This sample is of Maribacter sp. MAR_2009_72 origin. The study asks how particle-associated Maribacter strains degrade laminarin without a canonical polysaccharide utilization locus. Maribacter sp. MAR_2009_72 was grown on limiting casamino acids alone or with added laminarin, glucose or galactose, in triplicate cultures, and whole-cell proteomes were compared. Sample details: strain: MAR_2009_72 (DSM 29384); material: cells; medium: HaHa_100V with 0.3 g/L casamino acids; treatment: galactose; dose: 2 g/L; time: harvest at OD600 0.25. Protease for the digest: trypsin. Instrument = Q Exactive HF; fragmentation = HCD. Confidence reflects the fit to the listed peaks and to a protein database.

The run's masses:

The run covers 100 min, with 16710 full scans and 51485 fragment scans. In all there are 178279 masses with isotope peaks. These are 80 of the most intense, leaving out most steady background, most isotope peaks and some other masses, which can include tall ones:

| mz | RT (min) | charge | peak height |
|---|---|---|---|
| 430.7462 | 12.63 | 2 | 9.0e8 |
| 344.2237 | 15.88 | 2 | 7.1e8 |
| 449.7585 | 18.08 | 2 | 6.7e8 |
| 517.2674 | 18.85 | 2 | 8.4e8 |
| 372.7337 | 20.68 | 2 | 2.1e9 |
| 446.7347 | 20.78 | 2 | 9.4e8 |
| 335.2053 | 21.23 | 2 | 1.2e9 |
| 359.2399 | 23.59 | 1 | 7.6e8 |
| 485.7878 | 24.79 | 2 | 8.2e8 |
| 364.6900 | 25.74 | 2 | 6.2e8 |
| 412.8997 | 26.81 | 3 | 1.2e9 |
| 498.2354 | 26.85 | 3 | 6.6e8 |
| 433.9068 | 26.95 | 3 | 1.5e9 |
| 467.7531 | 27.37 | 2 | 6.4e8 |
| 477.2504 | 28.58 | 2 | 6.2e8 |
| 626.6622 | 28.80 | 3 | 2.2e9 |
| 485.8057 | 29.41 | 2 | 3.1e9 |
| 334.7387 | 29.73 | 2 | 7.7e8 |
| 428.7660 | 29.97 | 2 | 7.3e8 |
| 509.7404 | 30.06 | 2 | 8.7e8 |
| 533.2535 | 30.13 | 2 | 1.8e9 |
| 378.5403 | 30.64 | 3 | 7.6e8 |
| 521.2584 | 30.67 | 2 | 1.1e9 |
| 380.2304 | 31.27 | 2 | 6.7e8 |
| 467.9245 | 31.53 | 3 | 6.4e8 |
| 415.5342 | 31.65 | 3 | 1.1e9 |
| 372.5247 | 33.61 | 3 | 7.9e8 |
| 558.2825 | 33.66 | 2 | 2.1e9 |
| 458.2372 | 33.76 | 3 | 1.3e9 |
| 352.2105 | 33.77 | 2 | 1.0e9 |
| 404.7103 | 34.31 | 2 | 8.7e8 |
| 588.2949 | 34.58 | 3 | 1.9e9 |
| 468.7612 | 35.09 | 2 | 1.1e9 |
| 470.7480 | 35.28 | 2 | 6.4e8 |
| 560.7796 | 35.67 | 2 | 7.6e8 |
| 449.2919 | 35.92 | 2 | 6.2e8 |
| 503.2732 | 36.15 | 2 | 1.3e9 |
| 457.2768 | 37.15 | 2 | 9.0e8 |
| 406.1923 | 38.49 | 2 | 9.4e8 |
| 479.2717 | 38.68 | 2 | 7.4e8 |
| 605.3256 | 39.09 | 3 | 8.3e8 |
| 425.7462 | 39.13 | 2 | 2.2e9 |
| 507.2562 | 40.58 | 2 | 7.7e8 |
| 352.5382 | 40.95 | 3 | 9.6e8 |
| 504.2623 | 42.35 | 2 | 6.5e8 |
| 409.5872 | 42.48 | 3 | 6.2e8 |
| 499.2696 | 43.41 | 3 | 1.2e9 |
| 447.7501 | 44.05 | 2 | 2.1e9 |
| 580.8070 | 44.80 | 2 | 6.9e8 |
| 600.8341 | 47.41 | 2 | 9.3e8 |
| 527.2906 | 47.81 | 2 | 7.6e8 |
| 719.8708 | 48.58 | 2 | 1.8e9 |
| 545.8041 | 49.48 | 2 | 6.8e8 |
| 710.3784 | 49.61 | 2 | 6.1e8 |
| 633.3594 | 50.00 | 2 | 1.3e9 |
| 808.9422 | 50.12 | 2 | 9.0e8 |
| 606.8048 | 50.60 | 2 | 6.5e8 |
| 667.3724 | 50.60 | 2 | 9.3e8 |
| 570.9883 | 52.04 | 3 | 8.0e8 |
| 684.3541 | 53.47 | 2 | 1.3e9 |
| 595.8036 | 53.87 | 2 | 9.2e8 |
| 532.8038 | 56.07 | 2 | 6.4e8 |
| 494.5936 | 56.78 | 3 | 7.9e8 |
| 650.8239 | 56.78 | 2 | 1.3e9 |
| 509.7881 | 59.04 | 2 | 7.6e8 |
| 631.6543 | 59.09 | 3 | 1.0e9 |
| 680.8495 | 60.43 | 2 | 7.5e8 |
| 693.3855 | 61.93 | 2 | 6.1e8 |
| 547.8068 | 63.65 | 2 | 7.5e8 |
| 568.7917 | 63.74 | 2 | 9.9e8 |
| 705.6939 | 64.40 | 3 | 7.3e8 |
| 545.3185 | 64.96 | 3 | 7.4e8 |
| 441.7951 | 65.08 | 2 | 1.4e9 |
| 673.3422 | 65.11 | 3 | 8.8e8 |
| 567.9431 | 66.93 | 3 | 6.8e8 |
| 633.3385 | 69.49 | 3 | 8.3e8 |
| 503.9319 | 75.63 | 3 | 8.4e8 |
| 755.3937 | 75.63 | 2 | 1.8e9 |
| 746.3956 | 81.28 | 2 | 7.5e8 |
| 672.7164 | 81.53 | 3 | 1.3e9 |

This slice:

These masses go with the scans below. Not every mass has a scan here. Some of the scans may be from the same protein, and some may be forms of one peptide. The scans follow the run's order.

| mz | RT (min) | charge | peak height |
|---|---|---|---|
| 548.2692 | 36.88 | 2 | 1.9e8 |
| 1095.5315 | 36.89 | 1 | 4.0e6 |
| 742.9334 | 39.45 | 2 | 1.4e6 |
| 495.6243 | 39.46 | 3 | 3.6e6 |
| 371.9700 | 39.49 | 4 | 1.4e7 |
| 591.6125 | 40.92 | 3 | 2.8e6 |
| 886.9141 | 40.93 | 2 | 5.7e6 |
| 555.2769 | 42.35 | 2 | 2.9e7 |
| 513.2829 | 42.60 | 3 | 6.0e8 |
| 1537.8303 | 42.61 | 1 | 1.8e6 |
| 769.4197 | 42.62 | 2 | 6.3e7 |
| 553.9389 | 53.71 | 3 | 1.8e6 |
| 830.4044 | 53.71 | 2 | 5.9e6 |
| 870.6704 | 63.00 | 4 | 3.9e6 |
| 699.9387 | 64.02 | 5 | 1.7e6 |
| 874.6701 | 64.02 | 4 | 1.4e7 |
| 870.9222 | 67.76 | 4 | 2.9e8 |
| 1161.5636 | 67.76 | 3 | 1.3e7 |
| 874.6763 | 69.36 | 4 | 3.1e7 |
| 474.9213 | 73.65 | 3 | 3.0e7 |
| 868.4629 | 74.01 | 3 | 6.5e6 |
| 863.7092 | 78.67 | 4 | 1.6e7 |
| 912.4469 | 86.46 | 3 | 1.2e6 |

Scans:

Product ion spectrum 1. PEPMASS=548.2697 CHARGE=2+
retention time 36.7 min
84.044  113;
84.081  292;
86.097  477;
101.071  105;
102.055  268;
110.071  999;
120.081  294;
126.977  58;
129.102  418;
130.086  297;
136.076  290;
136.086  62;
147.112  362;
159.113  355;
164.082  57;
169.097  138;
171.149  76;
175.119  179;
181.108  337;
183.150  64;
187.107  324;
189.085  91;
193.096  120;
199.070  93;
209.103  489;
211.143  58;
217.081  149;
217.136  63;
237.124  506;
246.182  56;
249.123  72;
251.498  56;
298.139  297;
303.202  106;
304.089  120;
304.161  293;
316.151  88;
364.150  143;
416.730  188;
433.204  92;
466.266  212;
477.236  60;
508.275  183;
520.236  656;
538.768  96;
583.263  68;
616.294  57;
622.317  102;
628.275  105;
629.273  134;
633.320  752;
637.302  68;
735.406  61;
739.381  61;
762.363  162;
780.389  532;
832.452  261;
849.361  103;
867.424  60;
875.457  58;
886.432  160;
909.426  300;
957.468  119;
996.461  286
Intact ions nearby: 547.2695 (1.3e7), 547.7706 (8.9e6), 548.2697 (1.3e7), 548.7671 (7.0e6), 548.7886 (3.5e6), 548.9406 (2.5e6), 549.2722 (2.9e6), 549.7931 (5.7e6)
Identified fragments:
m/z 84.044: imm. E-H2O
m/z 86.097: imm. L/I
m/z 102.055: imm. E
m/z 120.081: imm. F
m/z 159.113: a2
m/z 169.097: b2-H2O
m/z 175.119: y1
m/z 187.107: b2
m/z 298.139: b3-H2O
m/z 304.161: y2
m/z 316.151: b3
m/z 364.150: int SEF
m/z 433.204: y3
m/z 477.236: int SEFL
m/z 520.236: y4
m/z 616.294: y5-NH3
m/z 633.320: y5
m/z 780.389: y6
m/z 909.426: y7
m/z 996.461: y8
Proposed sequence: VSEFLSEER
Confidence: 99%
Protein: a variant or close relative of Malate dehydrogenase (mdh, A0A223V1H0, Maribacter cobaltidurans)

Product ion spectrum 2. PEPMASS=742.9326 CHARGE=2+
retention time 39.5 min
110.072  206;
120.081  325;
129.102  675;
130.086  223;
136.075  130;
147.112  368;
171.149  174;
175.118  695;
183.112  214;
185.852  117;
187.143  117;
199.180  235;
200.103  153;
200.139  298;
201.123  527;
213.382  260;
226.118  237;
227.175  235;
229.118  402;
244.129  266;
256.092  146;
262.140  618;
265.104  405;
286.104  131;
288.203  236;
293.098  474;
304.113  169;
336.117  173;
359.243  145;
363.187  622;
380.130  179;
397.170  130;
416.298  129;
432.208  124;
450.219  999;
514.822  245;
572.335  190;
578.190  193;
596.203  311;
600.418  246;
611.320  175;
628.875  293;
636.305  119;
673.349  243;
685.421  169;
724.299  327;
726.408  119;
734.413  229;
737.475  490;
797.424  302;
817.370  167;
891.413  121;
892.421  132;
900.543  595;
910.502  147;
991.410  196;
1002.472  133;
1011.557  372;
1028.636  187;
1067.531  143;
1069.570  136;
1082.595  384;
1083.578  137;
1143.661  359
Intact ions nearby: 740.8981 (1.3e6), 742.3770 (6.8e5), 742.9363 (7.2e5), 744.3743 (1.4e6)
Identified fragments:
m/z 110.072: imm. H
m/z 136.075: imm. Y
m/z 175.118: y1
m/z 201.123: a2
m/z 229.118: b2
m/z 416.298: y3
m/z 514.822: y8++
m/z 572.335: y9++
m/z 600.418: y5
m/z 628.875: y10++
m/z 685.421: y11++
m/z 734.413: prec-NH3++
m/z 737.475: y6
m/z 900.543: y7
m/z 1028.636: y8
m/z 1069.570: b9
m/z 1143.661: y9
Proposed sequence: DIIDKYHAIIKR
Confidence: 99%

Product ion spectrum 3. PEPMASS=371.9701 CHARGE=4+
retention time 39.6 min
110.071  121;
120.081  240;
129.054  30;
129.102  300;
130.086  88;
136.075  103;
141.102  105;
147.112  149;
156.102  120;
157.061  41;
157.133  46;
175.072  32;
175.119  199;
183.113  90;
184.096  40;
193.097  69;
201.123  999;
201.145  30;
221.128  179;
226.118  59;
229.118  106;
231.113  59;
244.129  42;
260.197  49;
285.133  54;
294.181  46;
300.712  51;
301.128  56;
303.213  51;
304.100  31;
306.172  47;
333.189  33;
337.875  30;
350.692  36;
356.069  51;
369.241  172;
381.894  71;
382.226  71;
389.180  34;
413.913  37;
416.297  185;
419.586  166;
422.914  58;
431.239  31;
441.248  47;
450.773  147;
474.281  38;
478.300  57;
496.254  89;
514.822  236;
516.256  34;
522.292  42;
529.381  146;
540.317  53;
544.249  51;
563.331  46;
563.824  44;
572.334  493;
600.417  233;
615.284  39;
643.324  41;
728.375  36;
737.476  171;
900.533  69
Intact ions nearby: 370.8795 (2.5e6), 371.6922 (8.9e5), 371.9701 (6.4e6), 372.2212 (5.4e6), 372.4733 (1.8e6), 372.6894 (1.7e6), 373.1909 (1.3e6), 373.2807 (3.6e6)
The same neutral mass as scan 2, in a different charge state and at about the same time. Shared peaks include scan 2's b2, y1, y3, y5, y6, y7, y8++ and y9++.
Identified fragments:
m/z 110.071: imm. H
m/z 136.075: imm. Y
m/z 175.119: y1
m/z 201.123: a2
m/z 229.118: b2
m/z 244.129: int DK
m/z 300.712: y5++
m/z 301.128: int YH
m/z 303.213: y2
m/z 369.241: y6++
m/z 381.894: y9+++
m/z 382.226: y9+++ iso1
m/z 416.297: y3
m/z 419.586: y10+++
m/z 450.773: y7++
m/z 514.822: y8++
m/z 529.381: y4
m/z 544.249: int DKYH
m/z 563.331: y9-H2O++
m/z 563.824: y9-NH3++
m/z 572.334: y9++
m/z 600.417: y5
m/z 737.476: y6
m/z 900.533: y7
Proposed sequence: DIIDKYHAIIKR
Confidence: 99%

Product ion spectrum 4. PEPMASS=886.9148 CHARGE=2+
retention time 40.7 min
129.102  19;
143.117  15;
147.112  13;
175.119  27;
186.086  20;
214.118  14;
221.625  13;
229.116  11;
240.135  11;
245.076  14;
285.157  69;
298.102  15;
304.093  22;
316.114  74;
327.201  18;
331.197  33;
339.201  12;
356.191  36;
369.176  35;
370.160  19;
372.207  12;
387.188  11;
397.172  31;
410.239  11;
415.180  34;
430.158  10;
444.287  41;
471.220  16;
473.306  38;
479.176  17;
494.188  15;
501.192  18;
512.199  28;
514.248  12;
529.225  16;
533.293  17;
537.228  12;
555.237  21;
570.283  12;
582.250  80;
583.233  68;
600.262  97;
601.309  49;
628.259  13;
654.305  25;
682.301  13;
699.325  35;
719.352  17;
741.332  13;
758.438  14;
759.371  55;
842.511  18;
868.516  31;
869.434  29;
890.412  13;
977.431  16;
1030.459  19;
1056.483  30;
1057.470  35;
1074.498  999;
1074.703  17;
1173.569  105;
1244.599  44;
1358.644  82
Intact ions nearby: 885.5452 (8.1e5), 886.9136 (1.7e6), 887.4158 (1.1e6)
Identified fragments:
m/z 175.119: y1
m/z 186.086: int NA
m/z 214.118: int VN
m/z 245.076: b2
m/z 285.157: int AVN
m/z 298.102: b3-H2O
m/z 316.114: b3
m/z 356.191: int AVNA
m/z 387.188: a4
m/z 397.172: b4-H2O
m/z 415.180: b4
m/z 512.199: b5-NH3
m/z 529.225: b5
m/z 582.250: b6-H2O
m/z 583.233: b6-NH3
m/z 600.262: b6
m/z 601.309: y6
m/z 682.301: b7-NH3
m/z 699.325: b7
m/z 759.371: y8
m/z 890.412: y9
m/z 1056.483: y11-H2O
m/z 1057.470: y11-NH3
m/z 1074.498: y11
m/z 1173.569: y12
m/z 1244.599: y13
m/z 1358.644: y14
Proposed sequence: EDAVNAVPSMGTPTGGNR
Confidence: 99%

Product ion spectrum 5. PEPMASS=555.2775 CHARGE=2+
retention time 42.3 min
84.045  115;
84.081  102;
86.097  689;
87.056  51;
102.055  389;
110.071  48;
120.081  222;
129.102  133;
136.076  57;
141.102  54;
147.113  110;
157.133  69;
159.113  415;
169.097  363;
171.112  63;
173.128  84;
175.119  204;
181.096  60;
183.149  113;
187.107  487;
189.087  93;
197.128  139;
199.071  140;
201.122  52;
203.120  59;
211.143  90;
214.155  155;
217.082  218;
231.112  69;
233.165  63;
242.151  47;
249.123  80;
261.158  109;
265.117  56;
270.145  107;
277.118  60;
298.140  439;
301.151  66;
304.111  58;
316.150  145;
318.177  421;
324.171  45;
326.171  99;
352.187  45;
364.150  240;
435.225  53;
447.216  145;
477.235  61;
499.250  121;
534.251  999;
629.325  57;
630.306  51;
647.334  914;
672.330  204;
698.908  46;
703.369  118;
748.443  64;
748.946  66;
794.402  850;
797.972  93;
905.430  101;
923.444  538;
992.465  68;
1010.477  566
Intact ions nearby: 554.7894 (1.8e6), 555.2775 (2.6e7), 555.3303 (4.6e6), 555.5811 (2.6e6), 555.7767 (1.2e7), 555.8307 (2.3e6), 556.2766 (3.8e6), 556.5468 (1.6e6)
Against scan 1, this peptide measures about 14.02 Da heavier. Recurring here: that scan's b2, b3 and y1. Shifted by that mass: scan 1's y2 to 318.177, y3 to 447.216, y4 to 534.251, y5 to 647.334, y6 to 794.402.
Identified fragments:
m/z 84.045: imm. E-H2O
m/z 86.097: imm. L/I
m/z 102.055: imm. E
m/z 120.081: imm. F
m/z 159.113: a2
m/z 169.097: b2-H2O
m/z 173.128: int LS-CO
m/z 175.119: y1
m/z 187.107: b2
m/z 189.087: int SE-CO
m/z 199.071: int SE-H2O
m/z 201.122: int LS
m/z 217.082: int SE
m/z 233.165: int FL-CO
m/z 249.123: int EF-CO
m/z 261.158: int FL
m/z 277.118: int EF
m/z 298.140: b3-H2O
m/z 301.151: y2-NH3
m/z 316.150: b3
m/z 318.177: y2
m/z 324.171: y5++
m/z 364.150: int SEF
m/z 447.216: y3
m/z 477.235: int SEFL
m/z 534.251: y4
m/z 629.325: y5-H2O
m/z 630.306: y5-NH3
m/z 647.334: y5
m/z 794.402: y6
m/z 905.430: y7-H2O
m/z 923.444: y7
m/z 992.465: y8-H2O
m/z 1010.477: y8
Proposed sequence: VSEFLSEE(me)R
Confidence: 90%
Protein: a variant or close relative of Malate dehydrogenase (mdh, A0A223V1H0, Maribacter cobaltidurans)

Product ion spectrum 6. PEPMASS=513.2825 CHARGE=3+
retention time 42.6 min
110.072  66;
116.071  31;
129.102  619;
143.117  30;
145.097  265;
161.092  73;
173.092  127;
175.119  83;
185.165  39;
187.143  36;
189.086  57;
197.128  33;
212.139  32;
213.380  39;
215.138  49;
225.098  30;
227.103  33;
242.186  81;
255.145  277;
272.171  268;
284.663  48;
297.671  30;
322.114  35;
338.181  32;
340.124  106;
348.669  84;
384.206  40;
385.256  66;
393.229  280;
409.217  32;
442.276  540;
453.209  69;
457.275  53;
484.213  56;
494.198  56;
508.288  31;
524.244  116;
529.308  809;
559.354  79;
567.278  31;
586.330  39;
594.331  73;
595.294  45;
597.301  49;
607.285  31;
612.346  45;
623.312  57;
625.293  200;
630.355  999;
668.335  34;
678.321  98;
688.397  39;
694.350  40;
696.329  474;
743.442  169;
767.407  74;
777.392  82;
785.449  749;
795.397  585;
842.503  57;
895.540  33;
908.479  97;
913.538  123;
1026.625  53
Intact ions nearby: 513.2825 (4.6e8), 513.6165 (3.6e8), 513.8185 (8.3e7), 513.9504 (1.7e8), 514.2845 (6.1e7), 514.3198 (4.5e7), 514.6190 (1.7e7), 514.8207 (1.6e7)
Identified fragments:
m/z 110.072: imm. H
m/z 145.097: a2
m/z 161.092: int TS-CO
m/z 173.092: b2
m/z 175.119: y1
m/z 187.143: int IT-CO
m/z 189.086: int TS
m/z 197.128: int IT-H2O
m/z 215.138: int IT
m/z 225.098: int SH
m/z 255.145: y2-NH3
m/z 272.171: y2
m/z 322.114: int DSH-H2O
m/z 338.181: int SHI
m/z 340.124: int DSH
m/z 348.669: b7++
m/z 385.256: y3
m/z 409.217: int SHIA
m/z 442.276: y4
m/z 453.209: int DSHI
m/z 457.275: y9++
m/z 494.198: b5-H2O
m/z 529.308: y5
m/z 597.301: a6
m/z 607.285: b6-H2O
m/z 612.346: y6-H2O
m/z 625.293: b6
m/z 630.355: y6
m/z 668.335: a7
m/z 678.321: b7-H2O
m/z 696.329: b7
m/z 743.442: y7
m/z 767.407: a8
m/z 777.392: b8-H2O
m/z 795.397: b8
m/z 842.503: y8
m/z 895.540: y9-H2O
m/z 908.479: b9
m/z 913.538: y9
m/z 1026.625: y10
Proposed sequence: TADSHIAVITSGIPR
Confidence: 99%
Protein: a variant or close relative of Malate dehydrogenase (mdh, A0A223V1H0, Maribacter cobaltidurans)

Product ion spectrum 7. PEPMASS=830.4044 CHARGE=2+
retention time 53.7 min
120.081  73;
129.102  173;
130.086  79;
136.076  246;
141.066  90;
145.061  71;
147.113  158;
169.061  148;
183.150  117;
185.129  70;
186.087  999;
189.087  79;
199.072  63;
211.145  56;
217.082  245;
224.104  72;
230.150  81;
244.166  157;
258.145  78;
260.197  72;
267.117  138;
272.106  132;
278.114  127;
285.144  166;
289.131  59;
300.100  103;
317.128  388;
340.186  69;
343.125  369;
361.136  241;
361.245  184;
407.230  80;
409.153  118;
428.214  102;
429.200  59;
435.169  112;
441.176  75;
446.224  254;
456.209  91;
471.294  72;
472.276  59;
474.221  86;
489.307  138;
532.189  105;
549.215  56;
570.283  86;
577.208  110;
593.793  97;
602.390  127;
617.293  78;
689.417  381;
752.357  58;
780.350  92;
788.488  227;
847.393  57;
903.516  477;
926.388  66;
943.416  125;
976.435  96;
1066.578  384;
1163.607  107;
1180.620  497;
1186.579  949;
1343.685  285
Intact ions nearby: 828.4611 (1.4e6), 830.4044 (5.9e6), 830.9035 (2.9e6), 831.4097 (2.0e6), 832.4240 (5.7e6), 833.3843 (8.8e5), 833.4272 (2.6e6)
Identified fragments:
m/z 129.102: y1-H2O
m/z 130.086: y1-NH3
m/z 136.076: imm. Y
m/z 147.113: y1
m/z 169.061: b2-NH3
m/z 186.087: b2
m/z 260.197: y2
m/z 278.114: int YN
m/z 289.131: a3
m/z 300.100: b3-NH3
m/z 317.128: b3
m/z 361.245: y3
m/z 409.153: int NMY
m/z 441.176: int YNY
m/z 471.294: y4-H2O
m/z 472.276: y4-NH3
m/z 489.307: y4
m/z 577.208: b5-NH3
m/z 602.390: y5
m/z 689.417: y6
m/z 788.488: y7
m/z 903.516: y8
m/z 1066.578: y9
m/z 1180.620: y10
m/z 1343.685: y11
Proposed sequence: ANMYNYDVSLQTLK
Confidence: 99%
Protein: Superfamily II DNA or RNA helicase (SAMN05192540_3024, A0A1H4S1F6, Maribacter dokdonensis)

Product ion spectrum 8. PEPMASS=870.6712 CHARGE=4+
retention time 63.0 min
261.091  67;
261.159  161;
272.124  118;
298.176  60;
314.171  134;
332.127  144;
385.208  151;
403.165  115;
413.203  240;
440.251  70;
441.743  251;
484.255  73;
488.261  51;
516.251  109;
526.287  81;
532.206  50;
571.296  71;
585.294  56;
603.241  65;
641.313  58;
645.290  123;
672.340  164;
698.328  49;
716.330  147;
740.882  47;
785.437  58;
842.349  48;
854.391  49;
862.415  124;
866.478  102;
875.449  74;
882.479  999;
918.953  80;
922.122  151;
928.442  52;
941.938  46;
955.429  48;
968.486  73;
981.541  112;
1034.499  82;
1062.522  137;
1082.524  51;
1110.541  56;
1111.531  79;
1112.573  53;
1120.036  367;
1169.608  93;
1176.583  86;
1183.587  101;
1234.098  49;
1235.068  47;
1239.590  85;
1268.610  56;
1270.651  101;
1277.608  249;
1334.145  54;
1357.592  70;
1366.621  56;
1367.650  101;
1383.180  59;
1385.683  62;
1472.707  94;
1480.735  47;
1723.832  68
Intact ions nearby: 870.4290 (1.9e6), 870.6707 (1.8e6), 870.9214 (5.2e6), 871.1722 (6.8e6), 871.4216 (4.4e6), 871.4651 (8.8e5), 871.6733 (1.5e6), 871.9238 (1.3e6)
Identified fragments:
m/z 261.091: int ME
m/z 272.124: int AEA
m/z 298.176: int PIS
m/z 314.171: b3
m/z 332.127: int EAM
m/z 385.208: b4
m/z 403.165: int AEAM
m/z 413.203: int PISD
m/z 441.743: y8++
m/z 484.255: y4
m/z 516.251: b5
m/z 526.287: int PISDI
m/z 571.296: y5
m/z 641.313: int PISDID
m/z 645.290: b6
m/z 672.340: y6
m/z 698.328: b7-H2O
m/z 716.330: b7
m/z 785.437: y7
m/z 862.415: y17++
m/z 882.479: y8
m/z 918.953: y18++
m/z 922.122: y27+++
m/z 968.486: y19++
m/z 981.541: y9
m/z 1062.522: y21++
m/z 1111.531: y22-NH3++
m/z 1112.573: y10
m/z 1120.036: y22++
m/z 1169.608: y11
m/z 1176.583: y23++
m/z 1234.098: y24++
m/z 1268.610: y25-H2O++
m/z 1270.651: y12
m/z 1277.608: y25++
m/z 1334.145: y26++
m/z 1385.683: y13
m/z 1472.707: y14
m/z 1723.832: y17
Proposed sequence: LAEAMEAPISDIDGMVIGGHSDTGMVPLTSHATR
Confidence: 99%
Protein: a variant or close relative of Malate dehydrogenase (mdh, A0A223V1H0, Maribacter cobaltidurans)

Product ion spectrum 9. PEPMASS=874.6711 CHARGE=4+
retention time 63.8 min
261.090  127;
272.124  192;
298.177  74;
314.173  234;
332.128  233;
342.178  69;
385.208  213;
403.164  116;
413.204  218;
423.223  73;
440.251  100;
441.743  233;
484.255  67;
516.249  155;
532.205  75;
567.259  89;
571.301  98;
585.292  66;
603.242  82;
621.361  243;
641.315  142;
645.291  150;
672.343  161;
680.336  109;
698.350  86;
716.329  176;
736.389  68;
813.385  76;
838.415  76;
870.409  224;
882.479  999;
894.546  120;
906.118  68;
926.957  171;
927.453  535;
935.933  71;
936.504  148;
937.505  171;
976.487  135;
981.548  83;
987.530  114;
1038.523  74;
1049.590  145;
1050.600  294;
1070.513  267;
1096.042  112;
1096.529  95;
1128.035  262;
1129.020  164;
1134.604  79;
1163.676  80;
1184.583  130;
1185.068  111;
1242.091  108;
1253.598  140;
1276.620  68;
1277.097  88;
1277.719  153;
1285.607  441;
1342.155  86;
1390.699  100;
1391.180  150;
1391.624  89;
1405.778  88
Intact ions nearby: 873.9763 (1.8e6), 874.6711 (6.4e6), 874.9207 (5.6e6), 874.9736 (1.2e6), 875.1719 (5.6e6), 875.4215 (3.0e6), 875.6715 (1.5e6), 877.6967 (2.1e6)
Against scan 8, this peptide measures about 16.00 Da heavier. The peaks in common include scan 8's b6, b7, y4, y5, y6, y8, y8++ and y9. Moved by the same mass, divided by the ion's charge: that scan's y17++ to 870.409, y18++ to 926.957, y19++ to 976.487, y21++ to 1070.513, y22++ to 1128.035.
Identified fragments:
m/z 261.090: int ME
m/z 272.124: int AEA
m/z 298.177: int PIS
m/z 314.173: b3
m/z 332.128: int EAM
m/z 385.208: b4
m/z 403.164: int AEAM
m/z 413.204: int PISD
m/z 441.743: y8++
m/z 484.255: y4
m/z 516.249: b5
m/z 571.301: y5
m/z 641.315: int PISDID
m/z 645.291: b6
m/z 672.343: y6
m/z 716.329: b7
m/z 813.385: b8
m/z 838.415: y17-CH4SO++
m/z 870.409: y17++
m/z 882.479: y8
m/z 926.957: y18++
m/z 927.453: y27+++
m/z 976.487: y19++
m/z 981.548: y9
m/z 1038.523: y21-CH4SO++
m/z 1070.513: y21++
m/z 1128.035: y22++
m/z 1184.583: y23++
m/z 1242.091: y24++
m/z 1253.598: y25-CH4SO++
m/z 1277.097: y25-NH3++
m/z 1285.607: y25++
m/z 1342.155: y26++
Proposed sequence: LAEAMEAPISDIDGMVIGGHSDTGM(ox)VPLTSHATR
Confidence: 99%
Protein: a variant or close relative of Malate dehydrogenase (mdh, A0A223V1H0, Maribacter cobaltidurans)

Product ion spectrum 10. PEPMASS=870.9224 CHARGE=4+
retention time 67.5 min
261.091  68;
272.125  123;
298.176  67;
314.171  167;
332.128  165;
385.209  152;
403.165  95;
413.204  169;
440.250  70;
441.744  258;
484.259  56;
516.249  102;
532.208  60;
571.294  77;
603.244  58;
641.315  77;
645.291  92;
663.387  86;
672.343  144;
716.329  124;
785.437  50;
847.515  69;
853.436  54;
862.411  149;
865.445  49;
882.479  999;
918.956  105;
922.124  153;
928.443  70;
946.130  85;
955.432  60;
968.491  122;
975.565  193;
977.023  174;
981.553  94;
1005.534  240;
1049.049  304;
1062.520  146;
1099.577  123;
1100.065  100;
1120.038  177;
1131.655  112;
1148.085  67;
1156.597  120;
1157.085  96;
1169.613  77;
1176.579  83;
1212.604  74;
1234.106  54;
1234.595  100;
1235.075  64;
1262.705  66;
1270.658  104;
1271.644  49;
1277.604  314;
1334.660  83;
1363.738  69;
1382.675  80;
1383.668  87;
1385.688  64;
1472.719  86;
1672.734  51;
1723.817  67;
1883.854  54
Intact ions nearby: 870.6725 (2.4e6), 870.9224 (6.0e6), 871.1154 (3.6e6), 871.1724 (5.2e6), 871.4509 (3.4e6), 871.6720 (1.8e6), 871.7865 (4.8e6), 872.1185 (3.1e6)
Identified fragments:
m/z 261.091: int ME
m/z 272.125: int AEA
m/z 298.176: int PIS
m/z 314.171: b3
m/z 332.128: int EAM
m/z 385.209: b4
m/z 403.165: int AEAM
m/z 413.204: int PISD
m/z 441.744: y8++
m/z 484.259: y4
m/z 516.249: b5
m/z 571.294: y5
m/z 641.315: int PISDID
m/z 645.291: b6
m/z 672.343: y6
m/z 716.329: b7
m/z 862.411: y17++
m/z 865.445: y8-NH3
m/z 882.479: y8
m/z 918.956: y18++
m/z 922.124: y27+++
m/z 968.491: y19++
m/z 981.553: y9
m/z 1062.520: y21++
m/z 1120.038: y22++
m/z 1169.613: y11
m/z 1176.579: y23++
m/z 1270.658: y12
m/z 1277.604: y25++
m/z 1382.675: y27++
m/z 1385.688: y13
m/z 1472.719: y14
m/z 1723.817: y17
Proposed sequence: LAEAMEAPISDIDGMVIGGHSDTGMVPLTSHATR at M+1
Confidence: 90%
Protein: a variant or close relative of Malate dehydrogenase (mdh, A0A223V1H0, Maribacter cobaltidurans)
Likely also present: GIENTSGPLGQGHTMGVGAAIAANFLK [z=3] - y6 663.387, y10 975.565, y12 1131.655, y14 1363.738

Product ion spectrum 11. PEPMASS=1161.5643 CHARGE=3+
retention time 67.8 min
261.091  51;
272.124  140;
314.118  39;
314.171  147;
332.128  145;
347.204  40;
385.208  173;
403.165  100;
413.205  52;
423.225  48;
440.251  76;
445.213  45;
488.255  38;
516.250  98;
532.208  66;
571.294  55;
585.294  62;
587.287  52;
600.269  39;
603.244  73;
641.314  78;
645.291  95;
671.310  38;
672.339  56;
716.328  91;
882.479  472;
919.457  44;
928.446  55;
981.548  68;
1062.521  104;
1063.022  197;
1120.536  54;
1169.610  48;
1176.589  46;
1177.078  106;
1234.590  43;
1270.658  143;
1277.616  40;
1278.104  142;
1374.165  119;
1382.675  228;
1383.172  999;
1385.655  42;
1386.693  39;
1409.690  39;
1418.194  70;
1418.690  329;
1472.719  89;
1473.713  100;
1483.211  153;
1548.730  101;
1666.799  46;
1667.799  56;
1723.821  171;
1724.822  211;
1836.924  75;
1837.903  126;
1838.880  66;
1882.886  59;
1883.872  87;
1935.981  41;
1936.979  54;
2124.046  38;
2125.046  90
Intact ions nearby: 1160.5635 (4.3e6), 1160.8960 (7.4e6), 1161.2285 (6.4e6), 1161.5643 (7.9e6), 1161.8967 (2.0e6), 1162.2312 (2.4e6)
Identified fragments:
m/z 272.124: int AEA
m/z 314.118: int EAM-H2O
m/z 314.171: b3
m/z 332.128: int EAM
m/z 347.204: y3
m/z 385.208: b4
m/z 403.165: int AEAM
m/z 413.205: int PISD
m/z 488.255: a5
m/z 516.250: b5
m/z 571.294: y5
m/z 641.314: int PISDID
m/z 645.291: b6
m/z 672.339: y6
m/z 716.328: b7
m/z 882.479: y8
m/z 981.548: y9
m/z 1062.521: y21++
m/z 1063.022: y21++ iso1
m/z 1169.610: y11
m/z 1270.658: y12
m/z 1277.616: y25++
m/z 1374.165: y27-NH3++
m/z 1382.675: y27++
m/z 1383.172: y27++ iso1
m/z 1409.690: y28-NH3++
m/z 1418.194: y28++
m/z 1418.690: y28++ iso1
m/z 1472.719: y14
m/z 1473.713: y29-H2O++
m/z 1666.799: y16
m/z 1667.799: y16 iso1
m/z 1723.821: y17
m/z 1724.822: y17 iso1
m/z 1935.981: y19
m/z 1936.979: y19 iso1
m/z 2124.046: y21
m/z 2125.046: y21 iso1
Proposed sequence: LAEAMEAPISDIDGMVIGGHSDTGMVPLTSHATR at M+3
Confidence: 99%
Protein: a variant or close relative of Malate dehydrogenase (mdh, A0A223V1H0, Maribacter cobaltidurans)

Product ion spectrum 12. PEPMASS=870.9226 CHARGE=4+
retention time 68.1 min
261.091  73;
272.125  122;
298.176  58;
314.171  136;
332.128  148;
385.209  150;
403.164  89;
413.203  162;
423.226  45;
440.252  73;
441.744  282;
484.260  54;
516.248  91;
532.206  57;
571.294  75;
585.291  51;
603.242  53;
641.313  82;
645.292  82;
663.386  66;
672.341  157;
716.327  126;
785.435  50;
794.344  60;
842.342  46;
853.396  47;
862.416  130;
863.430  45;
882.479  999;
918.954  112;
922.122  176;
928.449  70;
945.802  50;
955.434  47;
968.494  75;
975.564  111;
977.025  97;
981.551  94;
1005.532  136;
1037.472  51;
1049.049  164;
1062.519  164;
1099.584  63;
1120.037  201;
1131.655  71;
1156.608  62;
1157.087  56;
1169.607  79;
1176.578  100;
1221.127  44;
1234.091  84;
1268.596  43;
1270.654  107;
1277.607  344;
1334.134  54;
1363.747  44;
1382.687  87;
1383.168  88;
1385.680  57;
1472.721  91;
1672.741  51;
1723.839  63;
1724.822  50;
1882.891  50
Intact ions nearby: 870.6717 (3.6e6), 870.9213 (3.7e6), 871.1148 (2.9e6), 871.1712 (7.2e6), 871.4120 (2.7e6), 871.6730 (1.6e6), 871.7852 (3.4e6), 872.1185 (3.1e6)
Identified fragments:
m/z 261.091: int ME
m/z 272.125: int AEA
m/z 298.176: int PIS
m/z 314.171: b3
m/z 332.128: int EAM
m/z 385.209: b4
m/z 403.164: int AEAM
m/z 413.203: int PISD
m/z 441.744: y8++
m/z 484.260: y4
m/z 516.248: b5
m/z 571.294: y5
m/z 641.313: int PISDID
m/z 645.292: b6
m/z 672.341: y6
m/z 716.327: b7
m/z 785.435: y7
m/z 853.396: y17-H2O++
m/z 862.416: y17++
m/z 882.479: y8
m/z 918.954: y18++
m/z 922.122: y27+++
m/z 945.802: y28+++
m/z 968.494: y19++
m/z 981.551: y9
m/z 1062.519: y21++
m/z 1120.037: y22++
m/z 1169.607: y11
m/z 1176.578: y23++
m/z 1234.091: y24++
m/z 1268.596: y25-H2O++
m/z 1270.654: y12
m/z 1277.607: y25++
m/z 1334.134: y26++
m/z 1382.687: y27++
m/z 1385.680: y13
m/z 1472.721: y14
m/z 1723.839: y17
Proposed sequence: LAEAMEAPISDIDGMVIGGHSDTGMVPLTSHATR at M+1
Confidence: 90%
Protein: a variant or close relative of Malate dehydrogenase (mdh, A0A223V1H0, Maribacter cobaltidurans)

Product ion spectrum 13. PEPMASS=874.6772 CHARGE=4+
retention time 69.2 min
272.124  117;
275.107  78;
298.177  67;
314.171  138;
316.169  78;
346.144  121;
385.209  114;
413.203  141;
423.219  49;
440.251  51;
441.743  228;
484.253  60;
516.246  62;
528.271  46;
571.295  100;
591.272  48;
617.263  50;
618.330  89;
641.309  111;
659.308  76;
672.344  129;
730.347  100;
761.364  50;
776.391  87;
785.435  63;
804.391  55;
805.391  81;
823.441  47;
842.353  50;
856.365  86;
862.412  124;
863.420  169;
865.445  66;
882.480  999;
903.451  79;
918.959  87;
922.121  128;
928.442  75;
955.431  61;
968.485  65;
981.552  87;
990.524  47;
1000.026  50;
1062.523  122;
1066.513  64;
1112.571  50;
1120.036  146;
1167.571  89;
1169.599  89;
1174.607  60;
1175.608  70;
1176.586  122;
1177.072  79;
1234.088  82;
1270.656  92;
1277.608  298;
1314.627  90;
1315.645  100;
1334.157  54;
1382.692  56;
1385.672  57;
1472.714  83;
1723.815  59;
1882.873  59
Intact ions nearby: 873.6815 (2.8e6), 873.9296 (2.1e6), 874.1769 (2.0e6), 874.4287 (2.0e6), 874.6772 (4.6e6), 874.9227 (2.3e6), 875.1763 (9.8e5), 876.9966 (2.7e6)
The same precursor as scan 9, but 5 min later. A modification may sit on another residue here, which would move the fragments between the two sites. The peaks in common include that scan's b3, b4, y5, y6, y8, y8++ and y9.
Identified fragments:
m/z 272.124: int AEA
m/z 298.177: int PIS
m/z 314.171: b3
m/z 385.209: b4
m/z 413.203: int PISD
m/z 441.743: y8++
m/z 571.295: y5
m/z 672.344: y6
m/z 785.435: y7
m/z 805.391: y15++
m/z 862.412: y17++
m/z 865.445: y8-NH3
m/z 882.480: y8
m/z 918.959: y18++
m/z 922.121: y27+++
m/z 968.485: y19++
m/z 981.552: y9
m/z 1062.523: y21++
m/z 1120.036: y22++
m/z 1167.571: y23-H2O++
m/z 1169.599: y11
m/z 1176.586: y23++
m/z 1234.088: y24++
m/z 1270.656: y12
m/z 1277.608: y25++
m/z 1334.157: y26++
m/z 1382.692: y27++
m/z 1385.672: y13
m/z 1472.714: y14
m/z 1723.815: y17
Proposed sequence: LAEAM(ox)EAPISDIDGMVIGGHSDTGMVPLTSHATR
Confidence: 90%
Protein: a variant or close relative of Malate dehydrogenase (mdh, A0A223V1H0, Maribacter cobaltidurans)

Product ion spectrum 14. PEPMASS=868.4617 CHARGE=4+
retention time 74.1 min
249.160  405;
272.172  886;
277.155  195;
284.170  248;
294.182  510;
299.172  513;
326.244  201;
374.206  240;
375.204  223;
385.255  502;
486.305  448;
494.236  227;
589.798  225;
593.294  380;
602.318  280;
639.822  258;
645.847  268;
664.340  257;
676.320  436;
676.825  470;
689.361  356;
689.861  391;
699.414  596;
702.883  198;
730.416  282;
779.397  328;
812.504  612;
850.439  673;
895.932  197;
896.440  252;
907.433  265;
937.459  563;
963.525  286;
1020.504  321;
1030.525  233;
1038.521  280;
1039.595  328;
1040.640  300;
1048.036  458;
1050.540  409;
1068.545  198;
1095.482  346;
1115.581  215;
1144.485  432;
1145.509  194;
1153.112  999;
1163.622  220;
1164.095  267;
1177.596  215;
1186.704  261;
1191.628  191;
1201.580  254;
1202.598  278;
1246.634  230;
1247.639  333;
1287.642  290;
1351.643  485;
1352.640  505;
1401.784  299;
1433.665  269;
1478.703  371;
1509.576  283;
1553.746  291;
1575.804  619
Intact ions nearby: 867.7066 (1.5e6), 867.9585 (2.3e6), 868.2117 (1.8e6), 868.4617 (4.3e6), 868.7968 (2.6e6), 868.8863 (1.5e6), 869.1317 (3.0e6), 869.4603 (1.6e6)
Identified fragments:
m/z 284.170: y2
m/z 602.318: b6
m/z 676.320: y11++
m/z 676.825: y11++ iso1
m/z 689.861: b13++
m/z 1050.540: b10-H2O
m/z 1068.545: b10
m/z 1191.628: y21-H2O++
m/z 1287.642: y11-CH4SO
m/z 1351.643: y11
m/z 1352.640: y11 iso1
Proposed sequence: TVSSNLLEHSPNVIIIVVSNPMDTM(ox)TYLVHK at M+3
Confidence: 35%
Alternative assignments: TVSSNLLEHSPNVIIIVVSNPM(ox)DTMTYLVHK at M+3 (confidence 15%); anything else (confidence 50%)
Positional isomers that this scan does not fully resolve.
Protein: a variant or close relative of Malate dehydrogenase (mdh, A0A223V1H0, Maribacter cobaltidurans), if the peptide is right

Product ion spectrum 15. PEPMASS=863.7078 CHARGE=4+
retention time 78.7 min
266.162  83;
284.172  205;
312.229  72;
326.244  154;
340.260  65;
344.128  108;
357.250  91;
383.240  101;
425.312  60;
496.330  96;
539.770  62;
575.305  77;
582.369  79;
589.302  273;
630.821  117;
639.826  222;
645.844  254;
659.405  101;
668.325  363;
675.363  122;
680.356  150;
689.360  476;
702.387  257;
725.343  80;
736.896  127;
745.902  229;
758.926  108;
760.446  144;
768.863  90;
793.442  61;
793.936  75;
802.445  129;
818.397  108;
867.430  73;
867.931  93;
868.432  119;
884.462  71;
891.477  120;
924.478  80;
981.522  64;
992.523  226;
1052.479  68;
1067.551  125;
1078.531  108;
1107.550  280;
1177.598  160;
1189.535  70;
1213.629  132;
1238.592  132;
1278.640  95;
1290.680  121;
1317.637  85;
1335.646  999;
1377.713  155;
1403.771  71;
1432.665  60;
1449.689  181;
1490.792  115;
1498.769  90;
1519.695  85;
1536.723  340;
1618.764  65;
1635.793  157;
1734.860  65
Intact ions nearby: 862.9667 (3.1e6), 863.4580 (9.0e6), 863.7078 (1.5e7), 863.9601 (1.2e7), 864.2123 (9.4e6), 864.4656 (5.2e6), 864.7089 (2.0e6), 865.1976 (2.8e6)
Identified fragments:
m/z 266.162: y2-H2O
m/z 284.172: y2
m/z 312.229: int IVV
m/z 326.244: int VII
m/z 340.260: int III
m/z 344.128: int PMD
m/z 383.240: y3
m/z 425.312: int IIVV
m/z 496.330: y4
m/z 630.821: b12-H2O++
m/z 639.826: b12++
m/z 668.325: y11++
m/z 680.356: b13-H2O++
m/z 689.360: b13++
m/z 725.343: y12++
m/z 736.896: b14-H2O++
m/z 745.902: b14++
m/z 768.863: y13++
m/z 793.442: b15-H2O++
m/z 793.936: b15-NH3++
m/z 802.445: b15++
m/z 818.397: y14++
m/z 867.931: y15++
m/z 868.432: y15++ iso1
m/z 891.477: y7
m/z 924.478: y16++
m/z 992.523: y8
m/z 1067.551: b10
m/z 1107.550: y9
m/z 1238.592: y10
m/z 1278.640: b12
m/z 1317.637: y11-H2O
m/z 1335.646: y11
m/z 1377.713: b13
m/z 1432.665: y12-NH3
m/z 1449.689: y12
m/z 1490.792: b14
m/z 1519.695: y13-NH3
m/z 1536.723: y13
m/z 1618.764: y14-NH3
m/z 1635.793: y14
m/z 1734.860: y15
Proposed sequence: TVSSNLLQHSPNVIIIVVSNPMDTMTYLVHK at M+1
Confidence: 90%

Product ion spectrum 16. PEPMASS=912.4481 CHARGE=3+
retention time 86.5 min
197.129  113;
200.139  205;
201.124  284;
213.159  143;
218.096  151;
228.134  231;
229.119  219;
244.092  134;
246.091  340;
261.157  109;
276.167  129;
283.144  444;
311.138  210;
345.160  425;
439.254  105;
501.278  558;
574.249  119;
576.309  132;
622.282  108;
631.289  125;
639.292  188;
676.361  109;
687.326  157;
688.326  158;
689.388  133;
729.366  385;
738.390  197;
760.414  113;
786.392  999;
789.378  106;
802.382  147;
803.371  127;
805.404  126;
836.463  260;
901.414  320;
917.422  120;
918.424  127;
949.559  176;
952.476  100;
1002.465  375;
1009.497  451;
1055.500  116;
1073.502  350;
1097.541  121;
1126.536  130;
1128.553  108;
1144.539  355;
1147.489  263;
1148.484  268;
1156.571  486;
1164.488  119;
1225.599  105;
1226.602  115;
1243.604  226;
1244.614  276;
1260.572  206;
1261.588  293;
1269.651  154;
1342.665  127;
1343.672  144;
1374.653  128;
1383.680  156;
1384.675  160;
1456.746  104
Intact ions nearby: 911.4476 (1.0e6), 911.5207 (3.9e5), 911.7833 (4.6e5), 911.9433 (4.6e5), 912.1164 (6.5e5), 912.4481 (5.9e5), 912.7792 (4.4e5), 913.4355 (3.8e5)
Identified fragments: no ion series assigned
Proposed sequence: no reliable match

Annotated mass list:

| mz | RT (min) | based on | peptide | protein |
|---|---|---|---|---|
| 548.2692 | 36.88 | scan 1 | VSEFLSEER | a variant or close relative of mdh |
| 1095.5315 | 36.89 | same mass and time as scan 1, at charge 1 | VSEFLSEER | a variant or close relative of mdh |
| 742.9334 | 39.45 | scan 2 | DIIDKYHAIIKR | - |
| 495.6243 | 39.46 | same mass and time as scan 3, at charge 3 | DIIDKYHAIIKR | - |
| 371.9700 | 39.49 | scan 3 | DIIDKYHAIIKR | - |
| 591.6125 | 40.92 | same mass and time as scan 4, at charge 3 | EDAVNAVPSMGTPTGGNR | - |
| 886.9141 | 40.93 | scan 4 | EDAVNAVPSMGTPTGGNR | - |
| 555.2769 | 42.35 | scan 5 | VSEFLSEE(me)R | a variant or close relative of mdh |
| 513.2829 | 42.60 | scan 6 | TADSHIAVITSGIPR | a variant or close relative of mdh |
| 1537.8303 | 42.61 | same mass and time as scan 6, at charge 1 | TADSHIAVITSGIPR | a variant or close relative of mdh |
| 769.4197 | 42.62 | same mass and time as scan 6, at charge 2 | TADSHIAVITSGIPR | a variant or close relative of mdh |
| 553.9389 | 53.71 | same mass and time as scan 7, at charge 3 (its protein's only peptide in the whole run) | ANMYNYDVSLQTLK | Superfamily II DNA or RNA helicase (A0A1H4S1F6) (rests on one peptide) |
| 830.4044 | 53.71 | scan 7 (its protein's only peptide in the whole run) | ANMYNYDVSLQTLK | Superfamily II DNA or RNA helicase (A0A1H4S1F6) (rests on one peptide) |
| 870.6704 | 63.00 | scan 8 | LAEAMEAPISDIDGMVIGGHSDTGMVPLTSHATR | a variant or close relative of mdh |
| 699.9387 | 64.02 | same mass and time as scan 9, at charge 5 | LAEAMEAPISDIDGMVIGGHSDTGM(ox)VPLTSHATR | a variant or close relative of mdh |
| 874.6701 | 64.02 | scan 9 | LAEAMEAPISDIDGMVIGGHSDTGM(ox)VPLTSHATR | a variant or close relative of mdh |
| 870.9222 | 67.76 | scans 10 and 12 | LAEAMEAPISDIDGMVIGGHSDTGMVPLTSHATR at M+1 | a variant or close relative of mdh |
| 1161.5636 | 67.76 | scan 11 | LAEAMEAPISDIDGMVIGGHSDTGMVPLTSHATR at M+3 | a variant or close relative of mdh |
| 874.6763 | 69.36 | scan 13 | LAEAM(ox)EAPISDIDGMVIGGHSDTGMVPLTSHATR | a variant or close relative of mdh |
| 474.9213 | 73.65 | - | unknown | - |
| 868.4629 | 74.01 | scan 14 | TVSSNLLEHSPNVIIIVVSNPMDTM(ox)TYLVHK at M+3 (only a guess) | a variant or close relative of mdh, if the peptide is right |
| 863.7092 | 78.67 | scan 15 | TVSSNLLQHSPNVIIIVVSNPMDTMTYLVHK at M+1 | - |
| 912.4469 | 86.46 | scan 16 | unknown | - |

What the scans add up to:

- Scans 1, 5, 6, 8, 9, 10, 11, 12 and 13: 3 peptides of Malate dehydrogenase (mdh, A0A223V1H0, Maribacter cobaltidurans) or of its close relatives. Scan 14 may belong here too.